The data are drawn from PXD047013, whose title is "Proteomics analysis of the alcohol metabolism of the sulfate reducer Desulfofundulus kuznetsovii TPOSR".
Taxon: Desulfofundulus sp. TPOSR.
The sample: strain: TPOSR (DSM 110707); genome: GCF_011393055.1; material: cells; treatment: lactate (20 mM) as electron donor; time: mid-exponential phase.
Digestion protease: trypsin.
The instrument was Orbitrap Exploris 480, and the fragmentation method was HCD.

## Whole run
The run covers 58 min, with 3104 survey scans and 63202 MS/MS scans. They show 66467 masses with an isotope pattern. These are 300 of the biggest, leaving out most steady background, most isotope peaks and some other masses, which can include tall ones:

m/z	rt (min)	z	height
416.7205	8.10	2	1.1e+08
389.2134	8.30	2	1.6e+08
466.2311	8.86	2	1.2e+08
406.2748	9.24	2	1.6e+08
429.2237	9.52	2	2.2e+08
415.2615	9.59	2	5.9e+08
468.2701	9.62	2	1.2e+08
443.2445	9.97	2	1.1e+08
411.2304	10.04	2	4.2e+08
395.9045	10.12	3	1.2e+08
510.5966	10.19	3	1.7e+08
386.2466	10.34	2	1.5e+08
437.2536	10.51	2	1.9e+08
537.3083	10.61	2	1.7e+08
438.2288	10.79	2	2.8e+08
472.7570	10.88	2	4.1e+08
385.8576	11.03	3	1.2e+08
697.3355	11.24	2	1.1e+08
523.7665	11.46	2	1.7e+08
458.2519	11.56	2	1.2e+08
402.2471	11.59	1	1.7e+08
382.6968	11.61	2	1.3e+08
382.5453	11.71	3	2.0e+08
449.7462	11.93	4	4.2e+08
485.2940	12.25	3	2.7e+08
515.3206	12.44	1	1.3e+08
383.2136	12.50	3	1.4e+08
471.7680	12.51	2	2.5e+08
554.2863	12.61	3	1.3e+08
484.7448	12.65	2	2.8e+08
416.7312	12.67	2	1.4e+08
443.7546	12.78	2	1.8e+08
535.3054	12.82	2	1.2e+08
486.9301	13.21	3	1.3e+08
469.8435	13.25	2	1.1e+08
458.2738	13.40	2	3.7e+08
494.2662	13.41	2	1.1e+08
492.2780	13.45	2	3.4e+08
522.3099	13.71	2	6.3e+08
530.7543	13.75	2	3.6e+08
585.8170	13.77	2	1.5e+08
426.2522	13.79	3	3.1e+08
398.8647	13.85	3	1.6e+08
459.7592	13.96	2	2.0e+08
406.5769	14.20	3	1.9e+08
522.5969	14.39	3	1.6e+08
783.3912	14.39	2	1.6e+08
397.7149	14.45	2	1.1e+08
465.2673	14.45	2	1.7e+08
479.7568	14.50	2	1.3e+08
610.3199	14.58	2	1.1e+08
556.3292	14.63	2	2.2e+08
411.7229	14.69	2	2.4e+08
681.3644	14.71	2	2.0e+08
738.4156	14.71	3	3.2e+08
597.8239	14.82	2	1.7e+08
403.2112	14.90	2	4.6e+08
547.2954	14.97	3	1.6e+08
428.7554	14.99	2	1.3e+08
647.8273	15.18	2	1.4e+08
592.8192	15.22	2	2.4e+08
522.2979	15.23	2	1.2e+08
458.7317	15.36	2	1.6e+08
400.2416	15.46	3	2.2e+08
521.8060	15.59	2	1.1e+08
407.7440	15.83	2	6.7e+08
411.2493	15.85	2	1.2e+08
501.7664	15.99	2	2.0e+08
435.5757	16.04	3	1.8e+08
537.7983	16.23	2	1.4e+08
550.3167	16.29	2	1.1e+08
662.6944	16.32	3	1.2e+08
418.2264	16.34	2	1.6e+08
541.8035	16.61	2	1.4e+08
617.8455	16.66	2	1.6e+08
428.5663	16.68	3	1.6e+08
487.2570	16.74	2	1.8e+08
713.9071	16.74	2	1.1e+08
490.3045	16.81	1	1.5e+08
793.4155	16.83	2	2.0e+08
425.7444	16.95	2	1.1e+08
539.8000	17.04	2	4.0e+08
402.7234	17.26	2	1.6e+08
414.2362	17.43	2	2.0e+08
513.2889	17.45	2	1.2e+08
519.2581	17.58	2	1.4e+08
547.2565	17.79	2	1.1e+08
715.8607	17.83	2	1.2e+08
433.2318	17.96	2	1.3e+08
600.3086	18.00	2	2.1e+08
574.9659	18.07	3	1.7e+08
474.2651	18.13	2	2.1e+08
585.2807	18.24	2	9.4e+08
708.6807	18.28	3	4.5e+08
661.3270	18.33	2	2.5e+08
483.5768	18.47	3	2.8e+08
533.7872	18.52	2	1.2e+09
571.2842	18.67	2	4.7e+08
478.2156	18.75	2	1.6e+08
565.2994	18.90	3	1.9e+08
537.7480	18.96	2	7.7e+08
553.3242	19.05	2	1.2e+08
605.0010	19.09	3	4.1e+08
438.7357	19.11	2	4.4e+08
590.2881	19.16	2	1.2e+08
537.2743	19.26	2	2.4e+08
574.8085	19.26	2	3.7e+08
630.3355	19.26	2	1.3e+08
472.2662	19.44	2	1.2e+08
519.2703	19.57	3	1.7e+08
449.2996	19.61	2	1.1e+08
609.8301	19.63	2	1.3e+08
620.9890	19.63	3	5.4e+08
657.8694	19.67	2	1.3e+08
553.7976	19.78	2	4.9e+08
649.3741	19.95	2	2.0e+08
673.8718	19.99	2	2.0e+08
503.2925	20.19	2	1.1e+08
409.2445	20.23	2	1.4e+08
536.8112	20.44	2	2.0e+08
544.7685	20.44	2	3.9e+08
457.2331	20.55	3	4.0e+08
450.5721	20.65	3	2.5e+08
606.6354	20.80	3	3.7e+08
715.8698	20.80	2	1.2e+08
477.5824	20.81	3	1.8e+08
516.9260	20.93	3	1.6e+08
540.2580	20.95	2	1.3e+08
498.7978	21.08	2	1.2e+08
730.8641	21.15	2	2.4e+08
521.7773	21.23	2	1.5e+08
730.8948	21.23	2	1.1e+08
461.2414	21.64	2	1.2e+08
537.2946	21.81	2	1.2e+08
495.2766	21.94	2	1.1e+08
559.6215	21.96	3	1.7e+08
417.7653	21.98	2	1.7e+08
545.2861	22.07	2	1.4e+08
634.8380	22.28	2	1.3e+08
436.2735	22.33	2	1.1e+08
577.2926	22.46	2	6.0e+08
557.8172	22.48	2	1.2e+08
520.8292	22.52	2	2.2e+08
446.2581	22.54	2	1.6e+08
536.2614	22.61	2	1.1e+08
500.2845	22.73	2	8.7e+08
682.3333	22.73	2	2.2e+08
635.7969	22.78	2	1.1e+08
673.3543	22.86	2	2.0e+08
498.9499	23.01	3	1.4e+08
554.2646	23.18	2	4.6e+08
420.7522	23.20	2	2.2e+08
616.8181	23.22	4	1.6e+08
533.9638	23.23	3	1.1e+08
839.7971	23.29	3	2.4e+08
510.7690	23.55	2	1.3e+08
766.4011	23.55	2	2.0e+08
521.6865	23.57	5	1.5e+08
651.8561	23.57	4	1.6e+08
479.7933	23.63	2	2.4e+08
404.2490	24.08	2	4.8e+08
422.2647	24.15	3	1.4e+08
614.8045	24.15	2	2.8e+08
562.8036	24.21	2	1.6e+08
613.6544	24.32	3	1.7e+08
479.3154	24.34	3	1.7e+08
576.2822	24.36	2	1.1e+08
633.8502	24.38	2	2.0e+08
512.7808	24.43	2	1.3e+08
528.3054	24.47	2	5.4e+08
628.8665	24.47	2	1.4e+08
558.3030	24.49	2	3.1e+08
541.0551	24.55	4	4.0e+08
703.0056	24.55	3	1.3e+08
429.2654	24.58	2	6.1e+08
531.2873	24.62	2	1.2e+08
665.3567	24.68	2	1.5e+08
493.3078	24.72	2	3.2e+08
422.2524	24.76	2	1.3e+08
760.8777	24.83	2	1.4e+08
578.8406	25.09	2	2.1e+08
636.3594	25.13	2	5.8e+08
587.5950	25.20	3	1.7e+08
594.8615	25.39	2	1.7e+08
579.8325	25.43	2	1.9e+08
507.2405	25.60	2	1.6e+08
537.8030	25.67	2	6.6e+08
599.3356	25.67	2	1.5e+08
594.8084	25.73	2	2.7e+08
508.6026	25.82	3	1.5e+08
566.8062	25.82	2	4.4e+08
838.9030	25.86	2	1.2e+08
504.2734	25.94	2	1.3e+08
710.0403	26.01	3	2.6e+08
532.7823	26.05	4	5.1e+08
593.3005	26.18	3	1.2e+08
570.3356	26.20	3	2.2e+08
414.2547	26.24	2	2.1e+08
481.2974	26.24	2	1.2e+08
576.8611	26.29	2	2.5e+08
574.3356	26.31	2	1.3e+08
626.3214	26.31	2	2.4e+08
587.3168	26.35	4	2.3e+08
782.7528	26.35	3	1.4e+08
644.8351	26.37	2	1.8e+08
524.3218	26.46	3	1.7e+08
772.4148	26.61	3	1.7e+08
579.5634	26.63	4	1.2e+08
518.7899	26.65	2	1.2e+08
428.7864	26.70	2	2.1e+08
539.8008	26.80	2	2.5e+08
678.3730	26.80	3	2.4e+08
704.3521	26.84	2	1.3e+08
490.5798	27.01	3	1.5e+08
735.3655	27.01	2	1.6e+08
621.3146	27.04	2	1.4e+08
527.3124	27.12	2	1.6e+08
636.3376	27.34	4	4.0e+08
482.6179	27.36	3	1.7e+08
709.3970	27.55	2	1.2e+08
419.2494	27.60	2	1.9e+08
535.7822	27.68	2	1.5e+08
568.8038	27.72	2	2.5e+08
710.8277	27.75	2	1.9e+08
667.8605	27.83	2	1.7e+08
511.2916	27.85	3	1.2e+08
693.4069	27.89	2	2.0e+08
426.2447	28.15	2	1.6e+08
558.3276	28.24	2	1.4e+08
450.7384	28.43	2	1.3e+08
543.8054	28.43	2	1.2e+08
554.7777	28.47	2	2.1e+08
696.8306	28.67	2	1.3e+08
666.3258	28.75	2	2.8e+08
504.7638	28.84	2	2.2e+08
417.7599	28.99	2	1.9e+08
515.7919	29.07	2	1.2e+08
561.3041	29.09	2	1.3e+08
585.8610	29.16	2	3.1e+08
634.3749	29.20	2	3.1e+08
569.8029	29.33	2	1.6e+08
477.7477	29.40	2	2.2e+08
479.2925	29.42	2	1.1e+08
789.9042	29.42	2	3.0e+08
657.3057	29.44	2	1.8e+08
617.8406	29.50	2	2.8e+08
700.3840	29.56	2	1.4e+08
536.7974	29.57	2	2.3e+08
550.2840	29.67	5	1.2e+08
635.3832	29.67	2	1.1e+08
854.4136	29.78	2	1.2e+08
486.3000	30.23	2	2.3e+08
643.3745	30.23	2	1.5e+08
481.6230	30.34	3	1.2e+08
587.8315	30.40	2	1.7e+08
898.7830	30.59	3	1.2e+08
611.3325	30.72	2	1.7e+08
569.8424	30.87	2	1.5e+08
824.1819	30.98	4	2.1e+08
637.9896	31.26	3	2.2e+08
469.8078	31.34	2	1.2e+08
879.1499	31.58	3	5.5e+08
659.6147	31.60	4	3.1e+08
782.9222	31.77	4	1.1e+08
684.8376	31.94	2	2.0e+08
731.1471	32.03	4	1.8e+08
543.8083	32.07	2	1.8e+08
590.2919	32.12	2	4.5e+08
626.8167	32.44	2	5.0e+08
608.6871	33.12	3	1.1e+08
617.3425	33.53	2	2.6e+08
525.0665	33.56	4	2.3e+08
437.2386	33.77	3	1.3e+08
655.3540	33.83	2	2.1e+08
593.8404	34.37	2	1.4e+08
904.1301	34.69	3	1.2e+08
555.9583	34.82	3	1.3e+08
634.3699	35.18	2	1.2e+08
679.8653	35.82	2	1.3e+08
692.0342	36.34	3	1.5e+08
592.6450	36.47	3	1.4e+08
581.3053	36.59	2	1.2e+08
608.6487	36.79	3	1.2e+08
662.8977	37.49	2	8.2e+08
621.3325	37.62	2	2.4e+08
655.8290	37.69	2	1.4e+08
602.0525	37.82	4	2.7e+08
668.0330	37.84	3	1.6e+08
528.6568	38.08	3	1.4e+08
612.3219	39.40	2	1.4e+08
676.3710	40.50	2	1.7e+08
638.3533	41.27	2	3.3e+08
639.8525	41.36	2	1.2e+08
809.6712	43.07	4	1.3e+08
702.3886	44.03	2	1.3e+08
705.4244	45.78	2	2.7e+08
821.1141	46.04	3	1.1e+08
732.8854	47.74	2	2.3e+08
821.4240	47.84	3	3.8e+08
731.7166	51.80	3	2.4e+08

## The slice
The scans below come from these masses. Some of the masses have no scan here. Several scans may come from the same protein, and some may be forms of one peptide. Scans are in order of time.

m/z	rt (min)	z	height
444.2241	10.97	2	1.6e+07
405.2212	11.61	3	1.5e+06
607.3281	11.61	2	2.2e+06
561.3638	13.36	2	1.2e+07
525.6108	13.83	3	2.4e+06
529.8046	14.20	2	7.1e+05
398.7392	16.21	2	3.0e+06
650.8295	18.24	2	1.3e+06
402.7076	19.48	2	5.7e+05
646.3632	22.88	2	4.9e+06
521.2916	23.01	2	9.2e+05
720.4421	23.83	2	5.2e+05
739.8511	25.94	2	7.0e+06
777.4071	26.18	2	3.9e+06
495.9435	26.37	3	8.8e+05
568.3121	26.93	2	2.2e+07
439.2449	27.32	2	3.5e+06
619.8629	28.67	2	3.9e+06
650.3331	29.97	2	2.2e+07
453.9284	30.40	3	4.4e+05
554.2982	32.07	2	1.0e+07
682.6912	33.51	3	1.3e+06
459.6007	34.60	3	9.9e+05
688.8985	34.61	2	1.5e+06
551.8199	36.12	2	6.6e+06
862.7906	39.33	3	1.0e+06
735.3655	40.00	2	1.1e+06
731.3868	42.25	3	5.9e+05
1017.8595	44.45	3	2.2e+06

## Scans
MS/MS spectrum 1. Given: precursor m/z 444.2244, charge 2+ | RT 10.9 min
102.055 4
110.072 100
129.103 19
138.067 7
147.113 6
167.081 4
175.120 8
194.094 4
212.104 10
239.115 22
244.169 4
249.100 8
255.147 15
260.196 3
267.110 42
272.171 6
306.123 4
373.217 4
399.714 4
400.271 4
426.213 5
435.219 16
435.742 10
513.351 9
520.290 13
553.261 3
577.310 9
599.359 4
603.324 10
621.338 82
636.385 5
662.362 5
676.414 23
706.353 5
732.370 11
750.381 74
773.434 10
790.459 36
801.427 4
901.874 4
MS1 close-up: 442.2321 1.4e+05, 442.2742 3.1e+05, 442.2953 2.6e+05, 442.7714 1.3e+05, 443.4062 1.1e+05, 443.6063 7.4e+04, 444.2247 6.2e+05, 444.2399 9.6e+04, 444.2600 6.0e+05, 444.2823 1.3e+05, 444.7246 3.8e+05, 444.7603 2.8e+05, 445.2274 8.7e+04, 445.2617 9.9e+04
Candidate peptides:
- HETFTPR | near certain
Marked peaks: 102.055: Imm-E; 110.072: Imm-H; 175.120: y1; 239.115: a2; 249.100: b2-18; 255.147: y2-17; 267.110: b2; 272.171: y2; 373.217: y3; 435.219: p-18^2; 520.290: y4; 603.324: y5-18; 621.338: y5; 732.370: y6-18; 750.381: y6

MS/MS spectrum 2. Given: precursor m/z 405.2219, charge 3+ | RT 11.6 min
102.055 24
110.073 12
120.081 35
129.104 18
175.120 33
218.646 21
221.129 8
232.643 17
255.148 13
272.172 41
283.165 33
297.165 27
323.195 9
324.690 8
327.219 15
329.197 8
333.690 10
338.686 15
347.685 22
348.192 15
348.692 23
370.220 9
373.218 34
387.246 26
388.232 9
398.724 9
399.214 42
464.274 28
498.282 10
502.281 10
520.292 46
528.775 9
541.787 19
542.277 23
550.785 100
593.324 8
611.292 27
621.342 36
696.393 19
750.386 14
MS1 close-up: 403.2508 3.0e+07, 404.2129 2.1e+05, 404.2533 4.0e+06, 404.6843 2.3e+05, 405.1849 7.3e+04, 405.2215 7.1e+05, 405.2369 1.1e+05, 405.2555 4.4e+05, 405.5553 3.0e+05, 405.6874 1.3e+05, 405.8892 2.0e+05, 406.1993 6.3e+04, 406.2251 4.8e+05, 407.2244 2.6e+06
Compared with scan 1, this peptide measures about 326.21 Da heavier. Shared peaks include that scan's y1, y2, y3, y4, y5 and y6. Shifted by that mass: scan 1's b2 to 593.324 (b5 here).
Candidate peptides:
- LGRHETFTPR | near certain
Marked peaks: 102.055: Imm-E; 110.073: Imm-H; 120.081: Imm-F; 175.120: y1; 232.643: b4^2; 255.148: y2-17; 272.172: y2; 297.165: b5^2; 327.219: b3; 338.686: b6-18^2; 347.685: b6^2; 373.218: y3; 399.214: p-18^3; 464.274: b4; 502.281: y4-18; 520.292: y4; 541.787: y9-18^2; 542.277: y9-17^2; 550.785: y9^2; 593.324: b5; 621.342: y5; 750.386: y6

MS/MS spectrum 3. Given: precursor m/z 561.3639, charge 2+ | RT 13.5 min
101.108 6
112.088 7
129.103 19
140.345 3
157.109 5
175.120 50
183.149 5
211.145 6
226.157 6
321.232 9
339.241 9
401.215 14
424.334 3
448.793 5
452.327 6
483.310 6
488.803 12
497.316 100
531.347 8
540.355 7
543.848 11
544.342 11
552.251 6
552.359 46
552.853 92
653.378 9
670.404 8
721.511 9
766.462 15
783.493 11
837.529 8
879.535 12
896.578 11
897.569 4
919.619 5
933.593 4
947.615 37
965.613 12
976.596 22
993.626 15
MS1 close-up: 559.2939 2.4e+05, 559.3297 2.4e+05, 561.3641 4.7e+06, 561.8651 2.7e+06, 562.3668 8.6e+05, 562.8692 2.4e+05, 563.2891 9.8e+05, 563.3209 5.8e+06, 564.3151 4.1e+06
Candidate peptides:
- KPIILRPER | near certain
Marked peaks: 101.108: a1; 112.088: Imm-R-17; 157.109: y1-18; 175.120: y1; 183.149: internal PI-28; 211.145: internal PI; 226.157: b2; 321.232: b3-18; 339.241: b3; 401.215: y3; 424.334: a4; 448.793: y7^2; 452.327: b4; 488.803: y8-17^2; 497.316: y8^2; 552.359: p-18^2; 552.853: p-17^2; 653.378: y5-17; 670.404: y5; 721.511: b6; 766.462: y6-17; 783.493: y6; 879.535: y7-17; 896.578: y7; 919.619: a8; 947.615: b8; 976.596: y8-17; 993.626: y8

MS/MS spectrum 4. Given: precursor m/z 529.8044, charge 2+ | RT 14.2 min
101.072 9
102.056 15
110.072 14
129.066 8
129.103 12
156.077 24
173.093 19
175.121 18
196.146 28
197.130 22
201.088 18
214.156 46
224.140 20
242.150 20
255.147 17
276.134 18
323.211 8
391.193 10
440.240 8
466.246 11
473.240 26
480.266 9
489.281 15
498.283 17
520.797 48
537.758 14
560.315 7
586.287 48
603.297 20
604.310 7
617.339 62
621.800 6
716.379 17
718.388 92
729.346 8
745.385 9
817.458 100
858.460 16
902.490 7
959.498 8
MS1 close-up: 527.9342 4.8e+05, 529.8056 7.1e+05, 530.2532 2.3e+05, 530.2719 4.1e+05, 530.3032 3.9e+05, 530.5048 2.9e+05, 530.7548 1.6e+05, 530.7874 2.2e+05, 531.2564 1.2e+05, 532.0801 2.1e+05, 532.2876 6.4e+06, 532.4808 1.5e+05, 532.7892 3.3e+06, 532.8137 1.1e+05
Candidate peptides:
- QIVTGATNVR | near certain
Marked peaks: 101.072: a1; 129.066: internal GA; 173.093: internal AT; 175.121: y1; 214.156: a2; 224.140: b2-18; 242.150: b2; 323.211: b3-18; 489.281: y4; 520.797: p-18^2; 560.315: y5; 617.339: y6; 718.388: y7; 817.458: y8

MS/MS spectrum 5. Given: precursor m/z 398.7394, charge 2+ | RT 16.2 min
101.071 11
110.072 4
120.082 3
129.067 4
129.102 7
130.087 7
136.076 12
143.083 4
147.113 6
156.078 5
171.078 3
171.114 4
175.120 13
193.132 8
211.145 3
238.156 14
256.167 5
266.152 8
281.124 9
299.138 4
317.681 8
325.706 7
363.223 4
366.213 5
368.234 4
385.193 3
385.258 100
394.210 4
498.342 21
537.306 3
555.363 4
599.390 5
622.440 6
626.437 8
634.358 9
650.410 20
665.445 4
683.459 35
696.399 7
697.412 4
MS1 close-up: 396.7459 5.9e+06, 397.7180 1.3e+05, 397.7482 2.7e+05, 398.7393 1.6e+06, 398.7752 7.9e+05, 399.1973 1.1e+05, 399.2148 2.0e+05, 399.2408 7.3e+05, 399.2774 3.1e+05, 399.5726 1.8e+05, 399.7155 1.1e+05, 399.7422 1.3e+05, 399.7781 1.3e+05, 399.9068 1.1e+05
Candidate peptides: no confident match

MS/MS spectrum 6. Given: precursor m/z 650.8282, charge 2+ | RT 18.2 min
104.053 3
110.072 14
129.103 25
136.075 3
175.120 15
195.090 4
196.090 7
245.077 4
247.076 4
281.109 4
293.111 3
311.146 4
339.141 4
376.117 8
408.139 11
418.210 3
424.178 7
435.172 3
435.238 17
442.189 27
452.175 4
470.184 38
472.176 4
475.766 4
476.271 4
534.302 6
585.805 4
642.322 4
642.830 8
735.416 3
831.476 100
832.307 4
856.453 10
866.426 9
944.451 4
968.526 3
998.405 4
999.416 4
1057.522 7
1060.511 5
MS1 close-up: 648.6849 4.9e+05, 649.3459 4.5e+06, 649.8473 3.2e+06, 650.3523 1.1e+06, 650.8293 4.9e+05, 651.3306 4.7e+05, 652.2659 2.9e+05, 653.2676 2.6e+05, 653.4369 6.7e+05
Candidate peptides:
- MGSGHPSIVPYR | very likely
Marked peaks: 104.053: Imm-M; 110.072: Imm-H; 136.075: Imm-Y; 175.120: y1; 195.090: internal GH; 339.141: internal GSGH; 418.210: y3-17; 435.238: y3; 442.189: a5; 452.175: b5-18; 470.184: b5; 475.766: y8-18^2; 476.271: y8-18^2 13C; 534.302: y4; 642.322: p-17^2; 831.476: y7; 866.426: b9; 968.526: y8

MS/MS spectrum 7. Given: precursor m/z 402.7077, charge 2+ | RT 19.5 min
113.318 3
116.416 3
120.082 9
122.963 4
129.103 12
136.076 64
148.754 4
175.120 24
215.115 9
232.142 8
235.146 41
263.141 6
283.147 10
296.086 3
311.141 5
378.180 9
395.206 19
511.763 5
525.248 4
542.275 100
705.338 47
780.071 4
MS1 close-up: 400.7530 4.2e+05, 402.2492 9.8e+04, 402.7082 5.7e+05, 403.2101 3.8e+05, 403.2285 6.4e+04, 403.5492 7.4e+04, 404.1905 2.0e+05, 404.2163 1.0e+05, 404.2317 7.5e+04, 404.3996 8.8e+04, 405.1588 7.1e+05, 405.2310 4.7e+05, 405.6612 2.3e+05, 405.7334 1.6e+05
Candidate peptides: no peptide assigned

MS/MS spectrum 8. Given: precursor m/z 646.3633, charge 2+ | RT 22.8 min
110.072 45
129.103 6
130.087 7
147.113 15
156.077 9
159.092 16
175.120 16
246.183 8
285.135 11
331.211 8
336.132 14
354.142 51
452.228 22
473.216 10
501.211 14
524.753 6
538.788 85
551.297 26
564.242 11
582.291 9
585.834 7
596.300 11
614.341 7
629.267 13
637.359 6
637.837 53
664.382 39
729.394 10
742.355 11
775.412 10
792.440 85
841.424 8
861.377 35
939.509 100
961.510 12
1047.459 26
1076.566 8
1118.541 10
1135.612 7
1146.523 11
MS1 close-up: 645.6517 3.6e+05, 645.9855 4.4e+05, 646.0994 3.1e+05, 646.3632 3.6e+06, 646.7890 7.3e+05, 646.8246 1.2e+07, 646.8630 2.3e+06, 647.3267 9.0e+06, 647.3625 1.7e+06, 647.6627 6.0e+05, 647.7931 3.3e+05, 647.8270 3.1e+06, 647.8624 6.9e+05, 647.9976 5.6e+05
Candidate peptides:
- RVTSGAIFEVGR | very likely
Marked peaks: 175.120: y1; 331.211: y3; 637.359: p-18^2; 637.837: p-17^2; 961.510: b9; 1135.612: y11

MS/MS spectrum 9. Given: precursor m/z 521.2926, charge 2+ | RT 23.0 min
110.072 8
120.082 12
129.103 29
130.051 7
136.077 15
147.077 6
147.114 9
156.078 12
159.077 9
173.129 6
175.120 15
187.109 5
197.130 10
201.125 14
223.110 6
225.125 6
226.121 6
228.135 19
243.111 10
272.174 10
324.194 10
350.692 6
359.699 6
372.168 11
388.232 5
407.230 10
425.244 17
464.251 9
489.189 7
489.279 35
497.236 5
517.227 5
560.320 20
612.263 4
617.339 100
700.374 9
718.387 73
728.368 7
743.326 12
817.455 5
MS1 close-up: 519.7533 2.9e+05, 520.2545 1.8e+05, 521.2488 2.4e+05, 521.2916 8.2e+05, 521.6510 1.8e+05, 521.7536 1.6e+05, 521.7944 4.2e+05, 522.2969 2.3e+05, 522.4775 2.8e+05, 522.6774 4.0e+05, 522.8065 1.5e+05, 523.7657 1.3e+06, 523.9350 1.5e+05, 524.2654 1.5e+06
Against scan 4, this peptide measures about 17.02 Da lighter. Shared peaks include scan 4's y1, y4, y5, y6, y7 and y8. Moved by the same mass: that scan's b2 to 225.125.
Candidate peptides:
- [Gln->pyro-Glu]-QIVTGATNVR | near certain
Marked peaks: 159.077: internal TG; 173.129: internal VT-28; 175.120: y1; 197.130: a2; 201.125: internal VT; 225.125: b2; 324.194: b3; 350.692: y7-18^2; 359.699: y7^2; 388.232: y3; 407.230: b4-18; 425.244: b4; 464.251: b5-18; 489.279: y4; 560.320: y5; 617.339: y6; 700.374: y7-18; 718.387: y7; 817.455: y8

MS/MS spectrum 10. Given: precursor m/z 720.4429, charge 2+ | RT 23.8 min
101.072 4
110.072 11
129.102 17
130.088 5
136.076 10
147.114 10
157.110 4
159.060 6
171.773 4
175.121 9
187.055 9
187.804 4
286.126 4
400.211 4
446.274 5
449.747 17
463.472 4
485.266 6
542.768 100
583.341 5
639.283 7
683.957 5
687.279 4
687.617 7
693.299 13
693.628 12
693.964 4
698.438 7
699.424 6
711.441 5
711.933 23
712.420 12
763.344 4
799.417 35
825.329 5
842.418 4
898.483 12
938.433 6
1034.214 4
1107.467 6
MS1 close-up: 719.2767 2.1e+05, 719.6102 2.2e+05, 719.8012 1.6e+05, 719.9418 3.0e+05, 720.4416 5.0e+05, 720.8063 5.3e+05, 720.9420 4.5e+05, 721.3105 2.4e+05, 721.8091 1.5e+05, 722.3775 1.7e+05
Candidate peptides: unidentified

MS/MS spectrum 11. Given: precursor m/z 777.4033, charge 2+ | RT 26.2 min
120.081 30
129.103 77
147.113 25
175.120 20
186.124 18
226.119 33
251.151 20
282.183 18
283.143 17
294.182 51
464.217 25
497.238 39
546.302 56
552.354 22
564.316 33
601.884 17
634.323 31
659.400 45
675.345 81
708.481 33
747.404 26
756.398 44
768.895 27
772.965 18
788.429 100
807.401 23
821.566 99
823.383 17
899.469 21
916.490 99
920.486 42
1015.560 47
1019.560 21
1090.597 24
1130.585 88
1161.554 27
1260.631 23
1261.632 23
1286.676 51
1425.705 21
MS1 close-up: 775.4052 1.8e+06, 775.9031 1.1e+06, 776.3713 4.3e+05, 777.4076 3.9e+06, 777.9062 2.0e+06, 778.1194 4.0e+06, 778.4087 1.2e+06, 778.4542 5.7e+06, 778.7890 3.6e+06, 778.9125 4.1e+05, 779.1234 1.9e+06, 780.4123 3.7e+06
Candidate peptides:
- KGYDAVIQDGNVFK | near certain
Marked peaks: 120.081: Imm-F; 129.103: y1-18; 147.113: y1; 186.124: b2; 294.182: y2; 464.217: b4; 564.316: y5; 634.323: b6; 747.404: b7; 768.895: p-17^2; 807.401: y7; 920.486: y8; 1019.560: y9; 1090.597: y10; 1161.554: b11; 1260.631: b12; 1261.632: b12 13C; 1425.705: y13
Further peaks fit a co-eluting peptide: IGKKPIALPQGVDVQIEGNTVR, 3+, precursor 778.12. Ions: 175.120: y1; 546.302: y5; 675.345: y6; 708.481: b7; 788.429: y7; 821.566: b8; 916.490: y8; 1015.560: y9; 1130.585: y10; 1286.676: y12

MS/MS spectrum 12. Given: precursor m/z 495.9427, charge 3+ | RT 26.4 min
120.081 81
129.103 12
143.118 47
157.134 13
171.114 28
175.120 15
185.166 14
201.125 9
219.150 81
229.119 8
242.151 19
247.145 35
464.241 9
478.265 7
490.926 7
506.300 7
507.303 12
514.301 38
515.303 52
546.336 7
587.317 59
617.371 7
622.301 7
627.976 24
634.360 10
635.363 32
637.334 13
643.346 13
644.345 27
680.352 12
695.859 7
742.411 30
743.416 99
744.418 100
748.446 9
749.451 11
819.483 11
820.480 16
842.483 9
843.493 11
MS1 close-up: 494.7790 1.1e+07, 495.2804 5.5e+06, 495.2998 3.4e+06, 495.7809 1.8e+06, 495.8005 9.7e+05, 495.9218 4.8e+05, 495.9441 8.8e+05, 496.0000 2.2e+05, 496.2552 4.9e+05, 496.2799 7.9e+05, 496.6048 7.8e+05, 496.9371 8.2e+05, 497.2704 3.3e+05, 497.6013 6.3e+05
Candidate peptides:
- VIFSAAQKYPSFK | toss-up
Marked peaks: 120.081: Imm-F; 129.103: y1-18; 185.166: a2; 478.265: y4; 637.334: y11^2
Further peaks fit a co-eluting peptide: GLAIGAPYVK, 2+, precursor 494.80. Ions: 171.114: b2; 242.151: b3; 506.300: y4; 634.360: y6; 842.483: b9

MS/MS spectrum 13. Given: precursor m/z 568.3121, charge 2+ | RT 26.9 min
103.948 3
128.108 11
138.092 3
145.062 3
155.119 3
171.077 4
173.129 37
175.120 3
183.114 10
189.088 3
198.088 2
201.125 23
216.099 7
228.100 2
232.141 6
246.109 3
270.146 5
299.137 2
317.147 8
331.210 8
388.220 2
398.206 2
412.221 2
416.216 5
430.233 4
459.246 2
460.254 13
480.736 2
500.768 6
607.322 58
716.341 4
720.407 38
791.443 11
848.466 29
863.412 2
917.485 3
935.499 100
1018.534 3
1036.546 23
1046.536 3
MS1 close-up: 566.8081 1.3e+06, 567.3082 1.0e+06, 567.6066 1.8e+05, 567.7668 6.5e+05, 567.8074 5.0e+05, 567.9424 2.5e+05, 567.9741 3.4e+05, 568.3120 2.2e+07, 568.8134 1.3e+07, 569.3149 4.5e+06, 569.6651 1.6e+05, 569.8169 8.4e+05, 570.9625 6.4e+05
Candidate peptides:
- VTSGAIFEVGR | near certain
Marked peaks: 145.062: internal SG; 171.077: internal TS-18; 173.129: a2; 175.120: y1; 183.114: b2-18; 189.088: internal TS; 198.088: internal SGA-18; 201.125: b2; 216.099: internal SGA; 228.100: internal TSG-18; 232.141: y2; 246.109: internal TSG; 270.146: b3-18; 317.147: internal TSGA; 331.210: y3; 388.220: a5; 398.206: b5-18; 416.216: b5; 459.246: y9-18^2; 460.254: y4; 607.322: y5; 720.407: y6; 791.443: y7; 848.466: y8; 917.485: y9-18; 935.499: y9; 1018.534: y10-18; 1036.546: y10

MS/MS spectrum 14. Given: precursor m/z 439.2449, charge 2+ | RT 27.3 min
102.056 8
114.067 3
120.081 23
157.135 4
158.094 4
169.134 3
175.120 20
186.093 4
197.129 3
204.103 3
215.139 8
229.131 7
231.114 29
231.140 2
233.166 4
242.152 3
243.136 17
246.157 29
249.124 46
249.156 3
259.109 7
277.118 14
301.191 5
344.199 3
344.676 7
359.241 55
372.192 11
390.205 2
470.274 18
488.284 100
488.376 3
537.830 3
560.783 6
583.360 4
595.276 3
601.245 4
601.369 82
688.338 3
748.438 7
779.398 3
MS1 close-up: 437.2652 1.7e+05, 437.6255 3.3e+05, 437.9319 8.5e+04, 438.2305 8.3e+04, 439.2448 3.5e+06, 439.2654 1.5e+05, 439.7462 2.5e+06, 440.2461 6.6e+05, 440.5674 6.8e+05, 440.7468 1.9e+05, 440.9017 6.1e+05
Candidate peptides:
- EFILEAR | likely
- EFIELAR | long shot
Marked peaks under the best match: 102.056: a1; 120.081: Imm-F; 158.094: y1-17; 175.120: y1; 215.139: internal LE-28; 229.131: y2-17; 243.136: internal LE; 246.157: y2; 249.124: a2; 259.109: b2-18; 277.118: b2; 301.191: y5^2; 372.192: b3-18; 390.205: b3; 470.274: y4-18; 488.284: y4; 583.360: y5-18; 601.369: y5; 748.438: y6

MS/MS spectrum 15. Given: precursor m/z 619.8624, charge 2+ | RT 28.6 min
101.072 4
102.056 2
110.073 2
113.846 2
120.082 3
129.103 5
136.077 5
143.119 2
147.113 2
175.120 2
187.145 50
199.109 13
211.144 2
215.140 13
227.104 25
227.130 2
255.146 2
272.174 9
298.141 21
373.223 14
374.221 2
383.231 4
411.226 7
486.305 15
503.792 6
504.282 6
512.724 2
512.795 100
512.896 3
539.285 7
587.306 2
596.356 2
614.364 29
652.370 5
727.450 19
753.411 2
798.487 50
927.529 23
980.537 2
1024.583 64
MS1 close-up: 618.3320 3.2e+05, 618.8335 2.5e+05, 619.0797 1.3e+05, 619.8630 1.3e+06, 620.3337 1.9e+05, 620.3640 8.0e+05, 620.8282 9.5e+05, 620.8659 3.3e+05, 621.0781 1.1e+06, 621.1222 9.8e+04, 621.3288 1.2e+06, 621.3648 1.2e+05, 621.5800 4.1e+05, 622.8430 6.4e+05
Candidate peptides:
- TLPEALQITPR | near certain
Marked peaks: 101.072: Imm-Q; 102.056: Imm-E; 175.120: y1; 187.145: a2; 199.109: internal TP; 211.144: internal LP; 215.140: b2; 227.104: internal PE; 255.146: y2-17; 272.174: y2; 298.141: internal PEA; 373.223: y3; 411.226: internal LPEA; 486.305: y4; 503.792: y9-18^2; 504.282: y9-17^2; 512.795: y9^2; 539.285: internal PEALQ; 596.356: y5-18; 614.364: y5; 652.370: internal PEALQI; 727.450: y6; 753.411: b7; 798.487: y7; 927.529: y8; 1024.583: y9

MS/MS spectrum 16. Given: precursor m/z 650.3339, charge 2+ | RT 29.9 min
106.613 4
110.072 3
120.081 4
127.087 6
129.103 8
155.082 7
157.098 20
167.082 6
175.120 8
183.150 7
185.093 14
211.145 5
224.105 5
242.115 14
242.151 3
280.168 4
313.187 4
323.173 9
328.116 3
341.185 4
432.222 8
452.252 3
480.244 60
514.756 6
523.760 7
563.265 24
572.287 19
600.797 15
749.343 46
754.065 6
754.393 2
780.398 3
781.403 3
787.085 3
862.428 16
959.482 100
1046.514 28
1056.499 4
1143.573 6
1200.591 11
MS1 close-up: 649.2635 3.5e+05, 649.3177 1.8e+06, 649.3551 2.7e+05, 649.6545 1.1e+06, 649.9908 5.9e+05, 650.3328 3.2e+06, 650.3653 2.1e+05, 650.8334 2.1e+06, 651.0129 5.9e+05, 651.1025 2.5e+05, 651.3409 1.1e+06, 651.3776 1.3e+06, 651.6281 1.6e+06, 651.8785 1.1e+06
Candidate peptides:
- VGPSPLWMQER | near certain
Marked peaks: 127.087: internal GP-28; 129.103: a2; 155.082: internal GP; 157.098: b2; 167.082: internal PS-18; 175.120: y1; 183.150: internal PL-28; 185.093: internal PS; 211.145: internal PL; 224.105: internal GPS-18; 242.115: internal GPS; 313.187: a4; 323.173: b4-18; 341.185: b4; 432.222: y3; 480.244: y7^2; 514.756: y8-18^2; 523.760: y8^2; 563.265: y4; 572.287: y9^2; 600.797: y10^2; 749.343: y5; 862.428: y6; 959.482: y7; 1046.514: y8; 1143.573: y9; 1200.591: y10

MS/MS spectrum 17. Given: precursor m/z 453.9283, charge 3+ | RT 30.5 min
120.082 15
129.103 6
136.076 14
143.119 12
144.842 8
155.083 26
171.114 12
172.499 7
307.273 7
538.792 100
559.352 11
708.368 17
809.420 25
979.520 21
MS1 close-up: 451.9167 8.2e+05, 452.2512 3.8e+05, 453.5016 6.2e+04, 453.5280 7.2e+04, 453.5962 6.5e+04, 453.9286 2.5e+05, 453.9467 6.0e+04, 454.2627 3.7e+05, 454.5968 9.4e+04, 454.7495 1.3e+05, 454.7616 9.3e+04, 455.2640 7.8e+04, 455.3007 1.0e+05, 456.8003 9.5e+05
Candidate peptides:
- LGLPGLTFEREK | very likely
Marked peaks: 120.082: Imm-F; 129.103: y1-18; 143.119: a2; 155.083: internal PG; 171.114: b2; 538.792: y9^2; 708.368: y5; 809.420: y6; 979.520: y8

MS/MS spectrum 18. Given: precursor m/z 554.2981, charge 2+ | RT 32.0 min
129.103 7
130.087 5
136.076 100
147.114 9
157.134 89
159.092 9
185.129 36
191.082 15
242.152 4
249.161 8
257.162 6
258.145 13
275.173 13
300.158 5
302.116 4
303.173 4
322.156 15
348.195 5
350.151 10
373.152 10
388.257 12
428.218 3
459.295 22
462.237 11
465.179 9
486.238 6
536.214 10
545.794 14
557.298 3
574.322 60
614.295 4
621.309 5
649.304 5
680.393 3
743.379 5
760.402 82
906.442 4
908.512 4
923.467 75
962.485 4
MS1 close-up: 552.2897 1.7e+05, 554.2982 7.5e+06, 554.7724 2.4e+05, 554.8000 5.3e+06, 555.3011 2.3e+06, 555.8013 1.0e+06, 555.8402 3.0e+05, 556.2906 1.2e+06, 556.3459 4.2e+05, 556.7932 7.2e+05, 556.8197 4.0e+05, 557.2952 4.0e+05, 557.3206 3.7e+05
Candidate peptides:
- ALYWDALQK | near certain
Marked peaks: 129.103: y1-18; 130.087: y1-17; 136.076: Imm-Y; 147.114: y1; 157.134: a2; 159.092: Imm-W; 185.129: b2; 242.152: internal LQ; 257.162: y2-18; 258.145: y2-17; 275.173: y2; 300.158: internal DAL; 302.116: internal WD; 322.156: internal YW-28; 348.195: b3; 350.151: internal YW; 373.152: internal WDA; 388.257: y3; 428.218: internal DALQ; 459.295: y4; 462.237: y7^2; 465.179: internal YWD; 486.238: internal WDAL; 536.214: internal YWDA; 557.298: y5-17; 574.322: y5; 621.309: a5; 649.304: b5; 743.379: y6-17; 760.402: y6; 906.442: y7-17; 923.467: y7

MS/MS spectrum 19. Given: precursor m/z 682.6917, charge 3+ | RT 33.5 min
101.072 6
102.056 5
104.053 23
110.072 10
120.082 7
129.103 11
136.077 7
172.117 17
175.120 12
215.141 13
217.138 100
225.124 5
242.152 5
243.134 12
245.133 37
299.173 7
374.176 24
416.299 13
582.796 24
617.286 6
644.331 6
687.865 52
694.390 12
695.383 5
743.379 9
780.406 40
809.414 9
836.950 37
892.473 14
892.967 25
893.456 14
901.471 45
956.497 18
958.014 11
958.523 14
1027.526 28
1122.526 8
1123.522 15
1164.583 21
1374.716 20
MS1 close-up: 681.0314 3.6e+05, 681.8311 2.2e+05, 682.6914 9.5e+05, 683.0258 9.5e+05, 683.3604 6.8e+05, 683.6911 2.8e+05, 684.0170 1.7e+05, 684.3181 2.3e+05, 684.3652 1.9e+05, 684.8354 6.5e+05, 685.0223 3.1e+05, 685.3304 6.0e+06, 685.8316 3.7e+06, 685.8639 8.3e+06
Candidate peptides:
- MLELGQPLHAFDYDRLK | near certain
Marked peaks: 101.072: Imm-Q; 102.056: Imm-E; 104.053: Imm-M; 110.072: Imm-H; 120.082: Imm-F; 129.103: y1-18; 136.077: Imm-Y; 215.141: internal LE-28; 217.138: a2; 225.124: internal LE-18; 243.134: internal LE; 245.133: b2; 299.173: internal LGQ; 374.176: b3; 416.299: y3; 582.796: y9^2; 687.865: y11^2; 694.390: y5; 743.379: y12-17^2; 780.406: y13^2; 809.414: y6; 836.950: y14^2; 901.471: y15^2; 956.497: y7; 958.014: y16^2; 958.523: y16^2 13C; 1027.526: y8; 1164.583: y9; 1374.716: y11

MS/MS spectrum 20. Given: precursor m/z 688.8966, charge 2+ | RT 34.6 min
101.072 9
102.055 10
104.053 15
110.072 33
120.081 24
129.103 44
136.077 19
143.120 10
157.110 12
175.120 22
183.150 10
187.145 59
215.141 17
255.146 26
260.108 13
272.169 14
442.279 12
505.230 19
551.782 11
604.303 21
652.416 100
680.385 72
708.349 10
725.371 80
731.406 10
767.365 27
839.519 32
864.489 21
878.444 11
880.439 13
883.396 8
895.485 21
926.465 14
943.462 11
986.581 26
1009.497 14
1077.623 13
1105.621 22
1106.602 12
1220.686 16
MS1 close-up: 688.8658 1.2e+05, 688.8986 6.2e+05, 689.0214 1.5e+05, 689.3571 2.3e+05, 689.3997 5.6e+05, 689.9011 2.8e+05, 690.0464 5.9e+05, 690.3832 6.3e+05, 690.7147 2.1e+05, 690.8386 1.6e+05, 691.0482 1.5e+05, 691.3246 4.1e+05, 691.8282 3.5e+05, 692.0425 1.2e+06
Candidate peptides:
- RGWLPDGLPLPR | near certain
Marked peaks: 157.110: y1-18; 175.120: y1; 255.146: y2-17; 272.169: y2; 652.416: y6; 680.385: p-17^2; 708.349: b6-17; 725.371: b6; 864.489: y8; 878.444: b8-17; 895.485: b8; 1077.623: a10; 1105.621: b10; 1220.686: y11

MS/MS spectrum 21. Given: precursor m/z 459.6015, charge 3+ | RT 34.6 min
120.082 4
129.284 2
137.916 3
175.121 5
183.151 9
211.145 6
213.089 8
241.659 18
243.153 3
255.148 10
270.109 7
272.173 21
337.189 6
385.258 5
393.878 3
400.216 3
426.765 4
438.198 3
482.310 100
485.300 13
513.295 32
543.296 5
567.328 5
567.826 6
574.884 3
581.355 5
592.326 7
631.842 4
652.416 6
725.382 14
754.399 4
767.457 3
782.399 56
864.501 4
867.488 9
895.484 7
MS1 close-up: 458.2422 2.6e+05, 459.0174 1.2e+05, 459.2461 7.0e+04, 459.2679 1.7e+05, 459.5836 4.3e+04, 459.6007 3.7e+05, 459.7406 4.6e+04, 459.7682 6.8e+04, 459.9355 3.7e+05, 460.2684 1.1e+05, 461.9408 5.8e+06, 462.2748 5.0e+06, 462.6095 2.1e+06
Same neutral mass as scan 20, in a different charge state and at about the same time. The peaks in common include scan 20's b6, b8, y1, y2, y6 and y8.
Candidate peptides:
- RGWLPDGLPLPR | near certain
Marked peaks: 175.121: y1; 183.151: internal LP-28; 211.145: internal LP; 213.089: internal PD; 241.659: y4^2; 255.148: y2-17; 270.109: internal PDG; 272.173: y2; 385.258: y3; 400.216: b3; 482.310: y4; 485.300: a4; 513.295: b4; 652.416: y6; 725.382: b6; 754.399: a7; 767.457: y7; 782.399: b7; 864.501: y8; 867.488: a8; 895.484: b8

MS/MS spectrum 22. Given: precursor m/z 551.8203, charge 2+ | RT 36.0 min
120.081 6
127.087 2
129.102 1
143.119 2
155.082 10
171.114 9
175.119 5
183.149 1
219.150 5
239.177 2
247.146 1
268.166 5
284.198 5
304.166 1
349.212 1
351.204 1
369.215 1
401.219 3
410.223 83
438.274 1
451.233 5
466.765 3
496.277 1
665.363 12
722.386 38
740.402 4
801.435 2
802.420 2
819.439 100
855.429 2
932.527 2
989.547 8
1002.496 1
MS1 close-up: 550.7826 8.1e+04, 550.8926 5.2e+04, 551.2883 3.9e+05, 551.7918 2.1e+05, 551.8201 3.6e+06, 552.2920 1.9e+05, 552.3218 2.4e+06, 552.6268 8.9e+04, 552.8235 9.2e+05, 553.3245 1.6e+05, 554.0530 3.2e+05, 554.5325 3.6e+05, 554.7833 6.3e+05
Compared with scan 17, this peptide measures about 257.14 Da lighter. The peaks in common include that scan's b2. Shifted by that mass, divided by the ion's charge: scan 17's y5 to 451.233 (y3 here), y8 to 722.386 (y6 here), y9^2 to 410.223 (y7^2 here).
Candidate peptides:
- LGLPGLTFER | near certain
Marked peaks: 120.081: Imm-F; 127.087: internal PG-28; 143.119: a2; 155.082: internal PG; 171.114: b2; 175.119: y1; 268.166: internal GLP; 284.198: b3; 304.166: y2; 369.215: internal PGLT; 401.219: y7-18^2; 410.223: y7^2; 438.274: b5; 451.233: y3; 466.765: y8^2; 665.363: y5; 722.386: y6; 801.435: y7-18; 802.420: y7-17; 819.439: y7; 932.527: y8; 989.547: y9

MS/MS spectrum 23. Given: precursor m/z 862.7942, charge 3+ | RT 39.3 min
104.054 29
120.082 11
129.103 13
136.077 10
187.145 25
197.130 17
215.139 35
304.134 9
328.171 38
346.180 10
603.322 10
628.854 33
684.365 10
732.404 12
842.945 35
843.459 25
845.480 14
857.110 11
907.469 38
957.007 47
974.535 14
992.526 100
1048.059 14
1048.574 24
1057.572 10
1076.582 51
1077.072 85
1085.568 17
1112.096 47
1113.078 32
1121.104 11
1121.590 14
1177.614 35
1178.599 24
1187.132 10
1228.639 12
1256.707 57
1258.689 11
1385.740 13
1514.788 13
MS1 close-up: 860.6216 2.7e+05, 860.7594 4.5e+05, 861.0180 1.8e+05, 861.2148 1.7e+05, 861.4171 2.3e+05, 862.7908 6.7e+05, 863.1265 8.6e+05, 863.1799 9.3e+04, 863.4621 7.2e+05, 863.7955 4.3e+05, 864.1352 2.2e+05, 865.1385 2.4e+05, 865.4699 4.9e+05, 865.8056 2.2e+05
Candidate peptides:
- LTM[Oxidation]AGLAVEGLEEPGKEISNVVTGR | near certain
Marked peaks: 104.054: Imm-M; 187.145: a2; 197.130: b2-18; 215.139: b2; 603.322: b6; 628.854: y12^2; 684.365: y13-18^2; 732.404: y7; 842.945: y16^2; 845.480: y8; 857.110: p-17^3; 907.469: y17^2; 957.007: y18^2; 974.535: y9; 992.526: y19^2; 1113.078: y22^2; 1177.614: y23-18^2; 1228.639: y24-17^2; 1256.707: y12; 1385.740: y13; 1514.788: y14

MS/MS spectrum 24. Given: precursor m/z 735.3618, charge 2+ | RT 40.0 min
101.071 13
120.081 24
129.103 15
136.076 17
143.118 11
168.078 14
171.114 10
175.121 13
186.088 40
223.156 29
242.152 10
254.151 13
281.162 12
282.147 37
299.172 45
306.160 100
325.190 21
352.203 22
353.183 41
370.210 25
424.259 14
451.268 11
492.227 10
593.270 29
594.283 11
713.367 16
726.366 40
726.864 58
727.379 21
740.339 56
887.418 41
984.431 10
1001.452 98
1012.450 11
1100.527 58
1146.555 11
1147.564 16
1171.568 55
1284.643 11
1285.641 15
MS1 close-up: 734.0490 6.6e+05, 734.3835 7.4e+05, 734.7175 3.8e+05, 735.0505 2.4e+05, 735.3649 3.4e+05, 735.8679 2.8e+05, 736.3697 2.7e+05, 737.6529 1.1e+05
Candidate peptides: unidentified

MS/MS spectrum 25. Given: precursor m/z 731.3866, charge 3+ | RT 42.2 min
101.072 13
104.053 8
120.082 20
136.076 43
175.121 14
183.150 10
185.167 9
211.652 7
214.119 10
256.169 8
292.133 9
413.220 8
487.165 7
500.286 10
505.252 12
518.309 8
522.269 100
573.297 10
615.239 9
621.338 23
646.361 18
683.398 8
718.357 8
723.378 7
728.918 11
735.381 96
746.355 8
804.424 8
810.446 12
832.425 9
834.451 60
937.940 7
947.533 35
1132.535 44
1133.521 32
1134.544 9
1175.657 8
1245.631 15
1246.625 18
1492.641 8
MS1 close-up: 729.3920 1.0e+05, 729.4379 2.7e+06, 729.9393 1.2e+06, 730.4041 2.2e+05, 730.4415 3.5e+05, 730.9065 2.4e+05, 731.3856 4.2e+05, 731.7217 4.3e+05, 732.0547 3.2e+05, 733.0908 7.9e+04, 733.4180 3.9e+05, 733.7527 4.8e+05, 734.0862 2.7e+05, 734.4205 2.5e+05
Candidate peptides:
- LGFTVQDAGQDLLVNVPSYR | near certain
Marked peaks: 101.072: Imm-Q; 120.082: Imm-F; 136.076: Imm-Y; 175.121: y1; 214.119: internal VN; 500.286: b5-18; 505.252: y4-17; 518.309: b5; 522.269: y4; 621.338: y5; 646.361: b6; 718.357: y6-17; 735.381: y6; 804.424: a8; 832.425: b8; 834.451: y7; 947.533: y8; 1132.535: b11; 1175.657: y10; 1245.631: b12; 1246.625: b12 13C

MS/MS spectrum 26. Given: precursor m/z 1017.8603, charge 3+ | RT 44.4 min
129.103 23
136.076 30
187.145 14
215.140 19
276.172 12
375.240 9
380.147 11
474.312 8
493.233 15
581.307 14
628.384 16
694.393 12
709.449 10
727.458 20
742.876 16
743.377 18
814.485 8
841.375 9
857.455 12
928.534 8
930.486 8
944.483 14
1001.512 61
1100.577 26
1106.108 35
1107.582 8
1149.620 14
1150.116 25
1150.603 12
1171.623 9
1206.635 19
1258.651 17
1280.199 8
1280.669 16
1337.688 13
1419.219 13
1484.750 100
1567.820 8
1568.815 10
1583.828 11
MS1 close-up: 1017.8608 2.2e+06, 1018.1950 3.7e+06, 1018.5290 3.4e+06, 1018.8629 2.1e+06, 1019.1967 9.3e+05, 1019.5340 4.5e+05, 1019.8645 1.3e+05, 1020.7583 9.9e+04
Candidate peptides:
- LTYDFNSPGVVFKVPESAVGSYLYTAAR | near certain
Marked peaks: 136.076: Imm-Y; 187.145: a2; 215.140: b2; 276.172: internal FK; 375.240: internal VFK; 380.147: internal TYD; 474.312: internal VVFK; 493.233: b4; 581.307: y5; 628.384: internal PGVVFK; 694.393: y6; 742.876: y14^2; 743.377: y14^2 13C; 841.375: b7; 857.455: y7; 944.483: y8; 1001.512: y9; 1100.577: y10; 1106.108: y21^2; 1149.620: y22^2; 1150.116: y22^2 13C; 1171.623: y11; 1206.635: y23^2; 1258.651: y12; 1337.688: y25^2; 1419.219: y26^2; 1484.750: y14; 1567.820: b14; 1568.815: b14 13C; 1583.828: y15

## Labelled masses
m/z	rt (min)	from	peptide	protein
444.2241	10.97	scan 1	HETFTPR	DUF4007 domain-containing protein (A0A1M6E0V2)
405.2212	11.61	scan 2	LGRHETFTPR	DUF4007 domain-containing protein (A0A1M6E0V2)
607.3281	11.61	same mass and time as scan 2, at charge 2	LGRHETFTPR	DUF4007 domain-containing protein (A0A1M6E0V2)
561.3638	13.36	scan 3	KPIILRPER	pheT
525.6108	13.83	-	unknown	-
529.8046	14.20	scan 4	QIVTGATNVR	pheT
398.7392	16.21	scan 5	unknown	-
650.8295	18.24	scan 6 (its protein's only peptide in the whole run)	MGSGHPSIVPYR	Formyl-CoA transferase (A0A1M6A4X7) (rests on one peptide)
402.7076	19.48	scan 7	unknown	-
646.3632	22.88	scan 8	RVTSGAIFEVGR	pheT
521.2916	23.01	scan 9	[Gln->pyro-Glu]-QIVTGATNVR	pheT
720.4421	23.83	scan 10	unknown	-
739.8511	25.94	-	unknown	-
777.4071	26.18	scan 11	KGYDAVIQDGNVFK	DUF4007 domain-containing protein (A0A1M6E0V2)
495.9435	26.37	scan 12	VIFSAAQKYPSFK (uncertain)	DUF4007 domain-containing protein (A0A1M6E0V2), if the peptide is right
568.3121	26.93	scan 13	VTSGAIFEVGR	pheT
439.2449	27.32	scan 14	EFILEAR (uncertain)	ABC transporter ATP-binding protein (A0A1M6E5T2), if the peptide is right
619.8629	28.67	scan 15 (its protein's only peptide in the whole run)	TLPEALQITPR	Iron-sulfur cluster assembly scaffold protein (A0A6N7IMP1) (rests on one peptide)
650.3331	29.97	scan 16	VGPSPLWMQER	pheT
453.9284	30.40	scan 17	LGLPGLTFEREK	pheT
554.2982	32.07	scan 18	ALYWDALQK	DUF4007 domain-containing protein (A0A1M6E0V2)
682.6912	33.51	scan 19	MLELGQPLHAFDYDRLK	pheT
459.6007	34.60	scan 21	RGWLPDGLPLPR	ABC transporter ATP-binding protein (A0A1M6E5T2)
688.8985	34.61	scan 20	RGWLPDGLPLPR	ABC transporter ATP-binding protein (A0A1M6E5T2)
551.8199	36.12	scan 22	LGLPGLTFER	pheT
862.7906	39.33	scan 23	LTM[Oxidation]AGLAVEGLEEPGKEISNVVTGR	pheT
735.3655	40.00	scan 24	unknown	-
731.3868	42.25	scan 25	LGFTVQDAGQDLLVNVPSYR	pheT
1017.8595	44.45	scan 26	LTYDFNSPGVVFKVPESAVGSYLYTAAR	DUF4007 domain-containing protein (A0A1M6E0V2)

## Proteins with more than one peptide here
- Scans 1, 2, 11, 18 and 26: 5 peptides of DUF4007 domain-containing protein (SAMN02745219_01081, A0A1M6E0V2, Desulfofundulus thermosubterraneus). These scans cover residues 17-26, 32-45, 242-269 and 293-301 of its 309 residues. Scan 12 may belong here too.
- Scans 3, 4, 8, 9, 13, 16, 17, 19, 22, 23 and 25: 10 peptides of Phenylalanine--tRNA ligase beta subunit (pheT, A0A1M6F6K9, Desulfofundulus thermosubterraneus). These scans cover residues 25-49, 76-85, 235-245, 265-281, 412-420, 441-460, 576-587 and 639-650 of its 808 residues.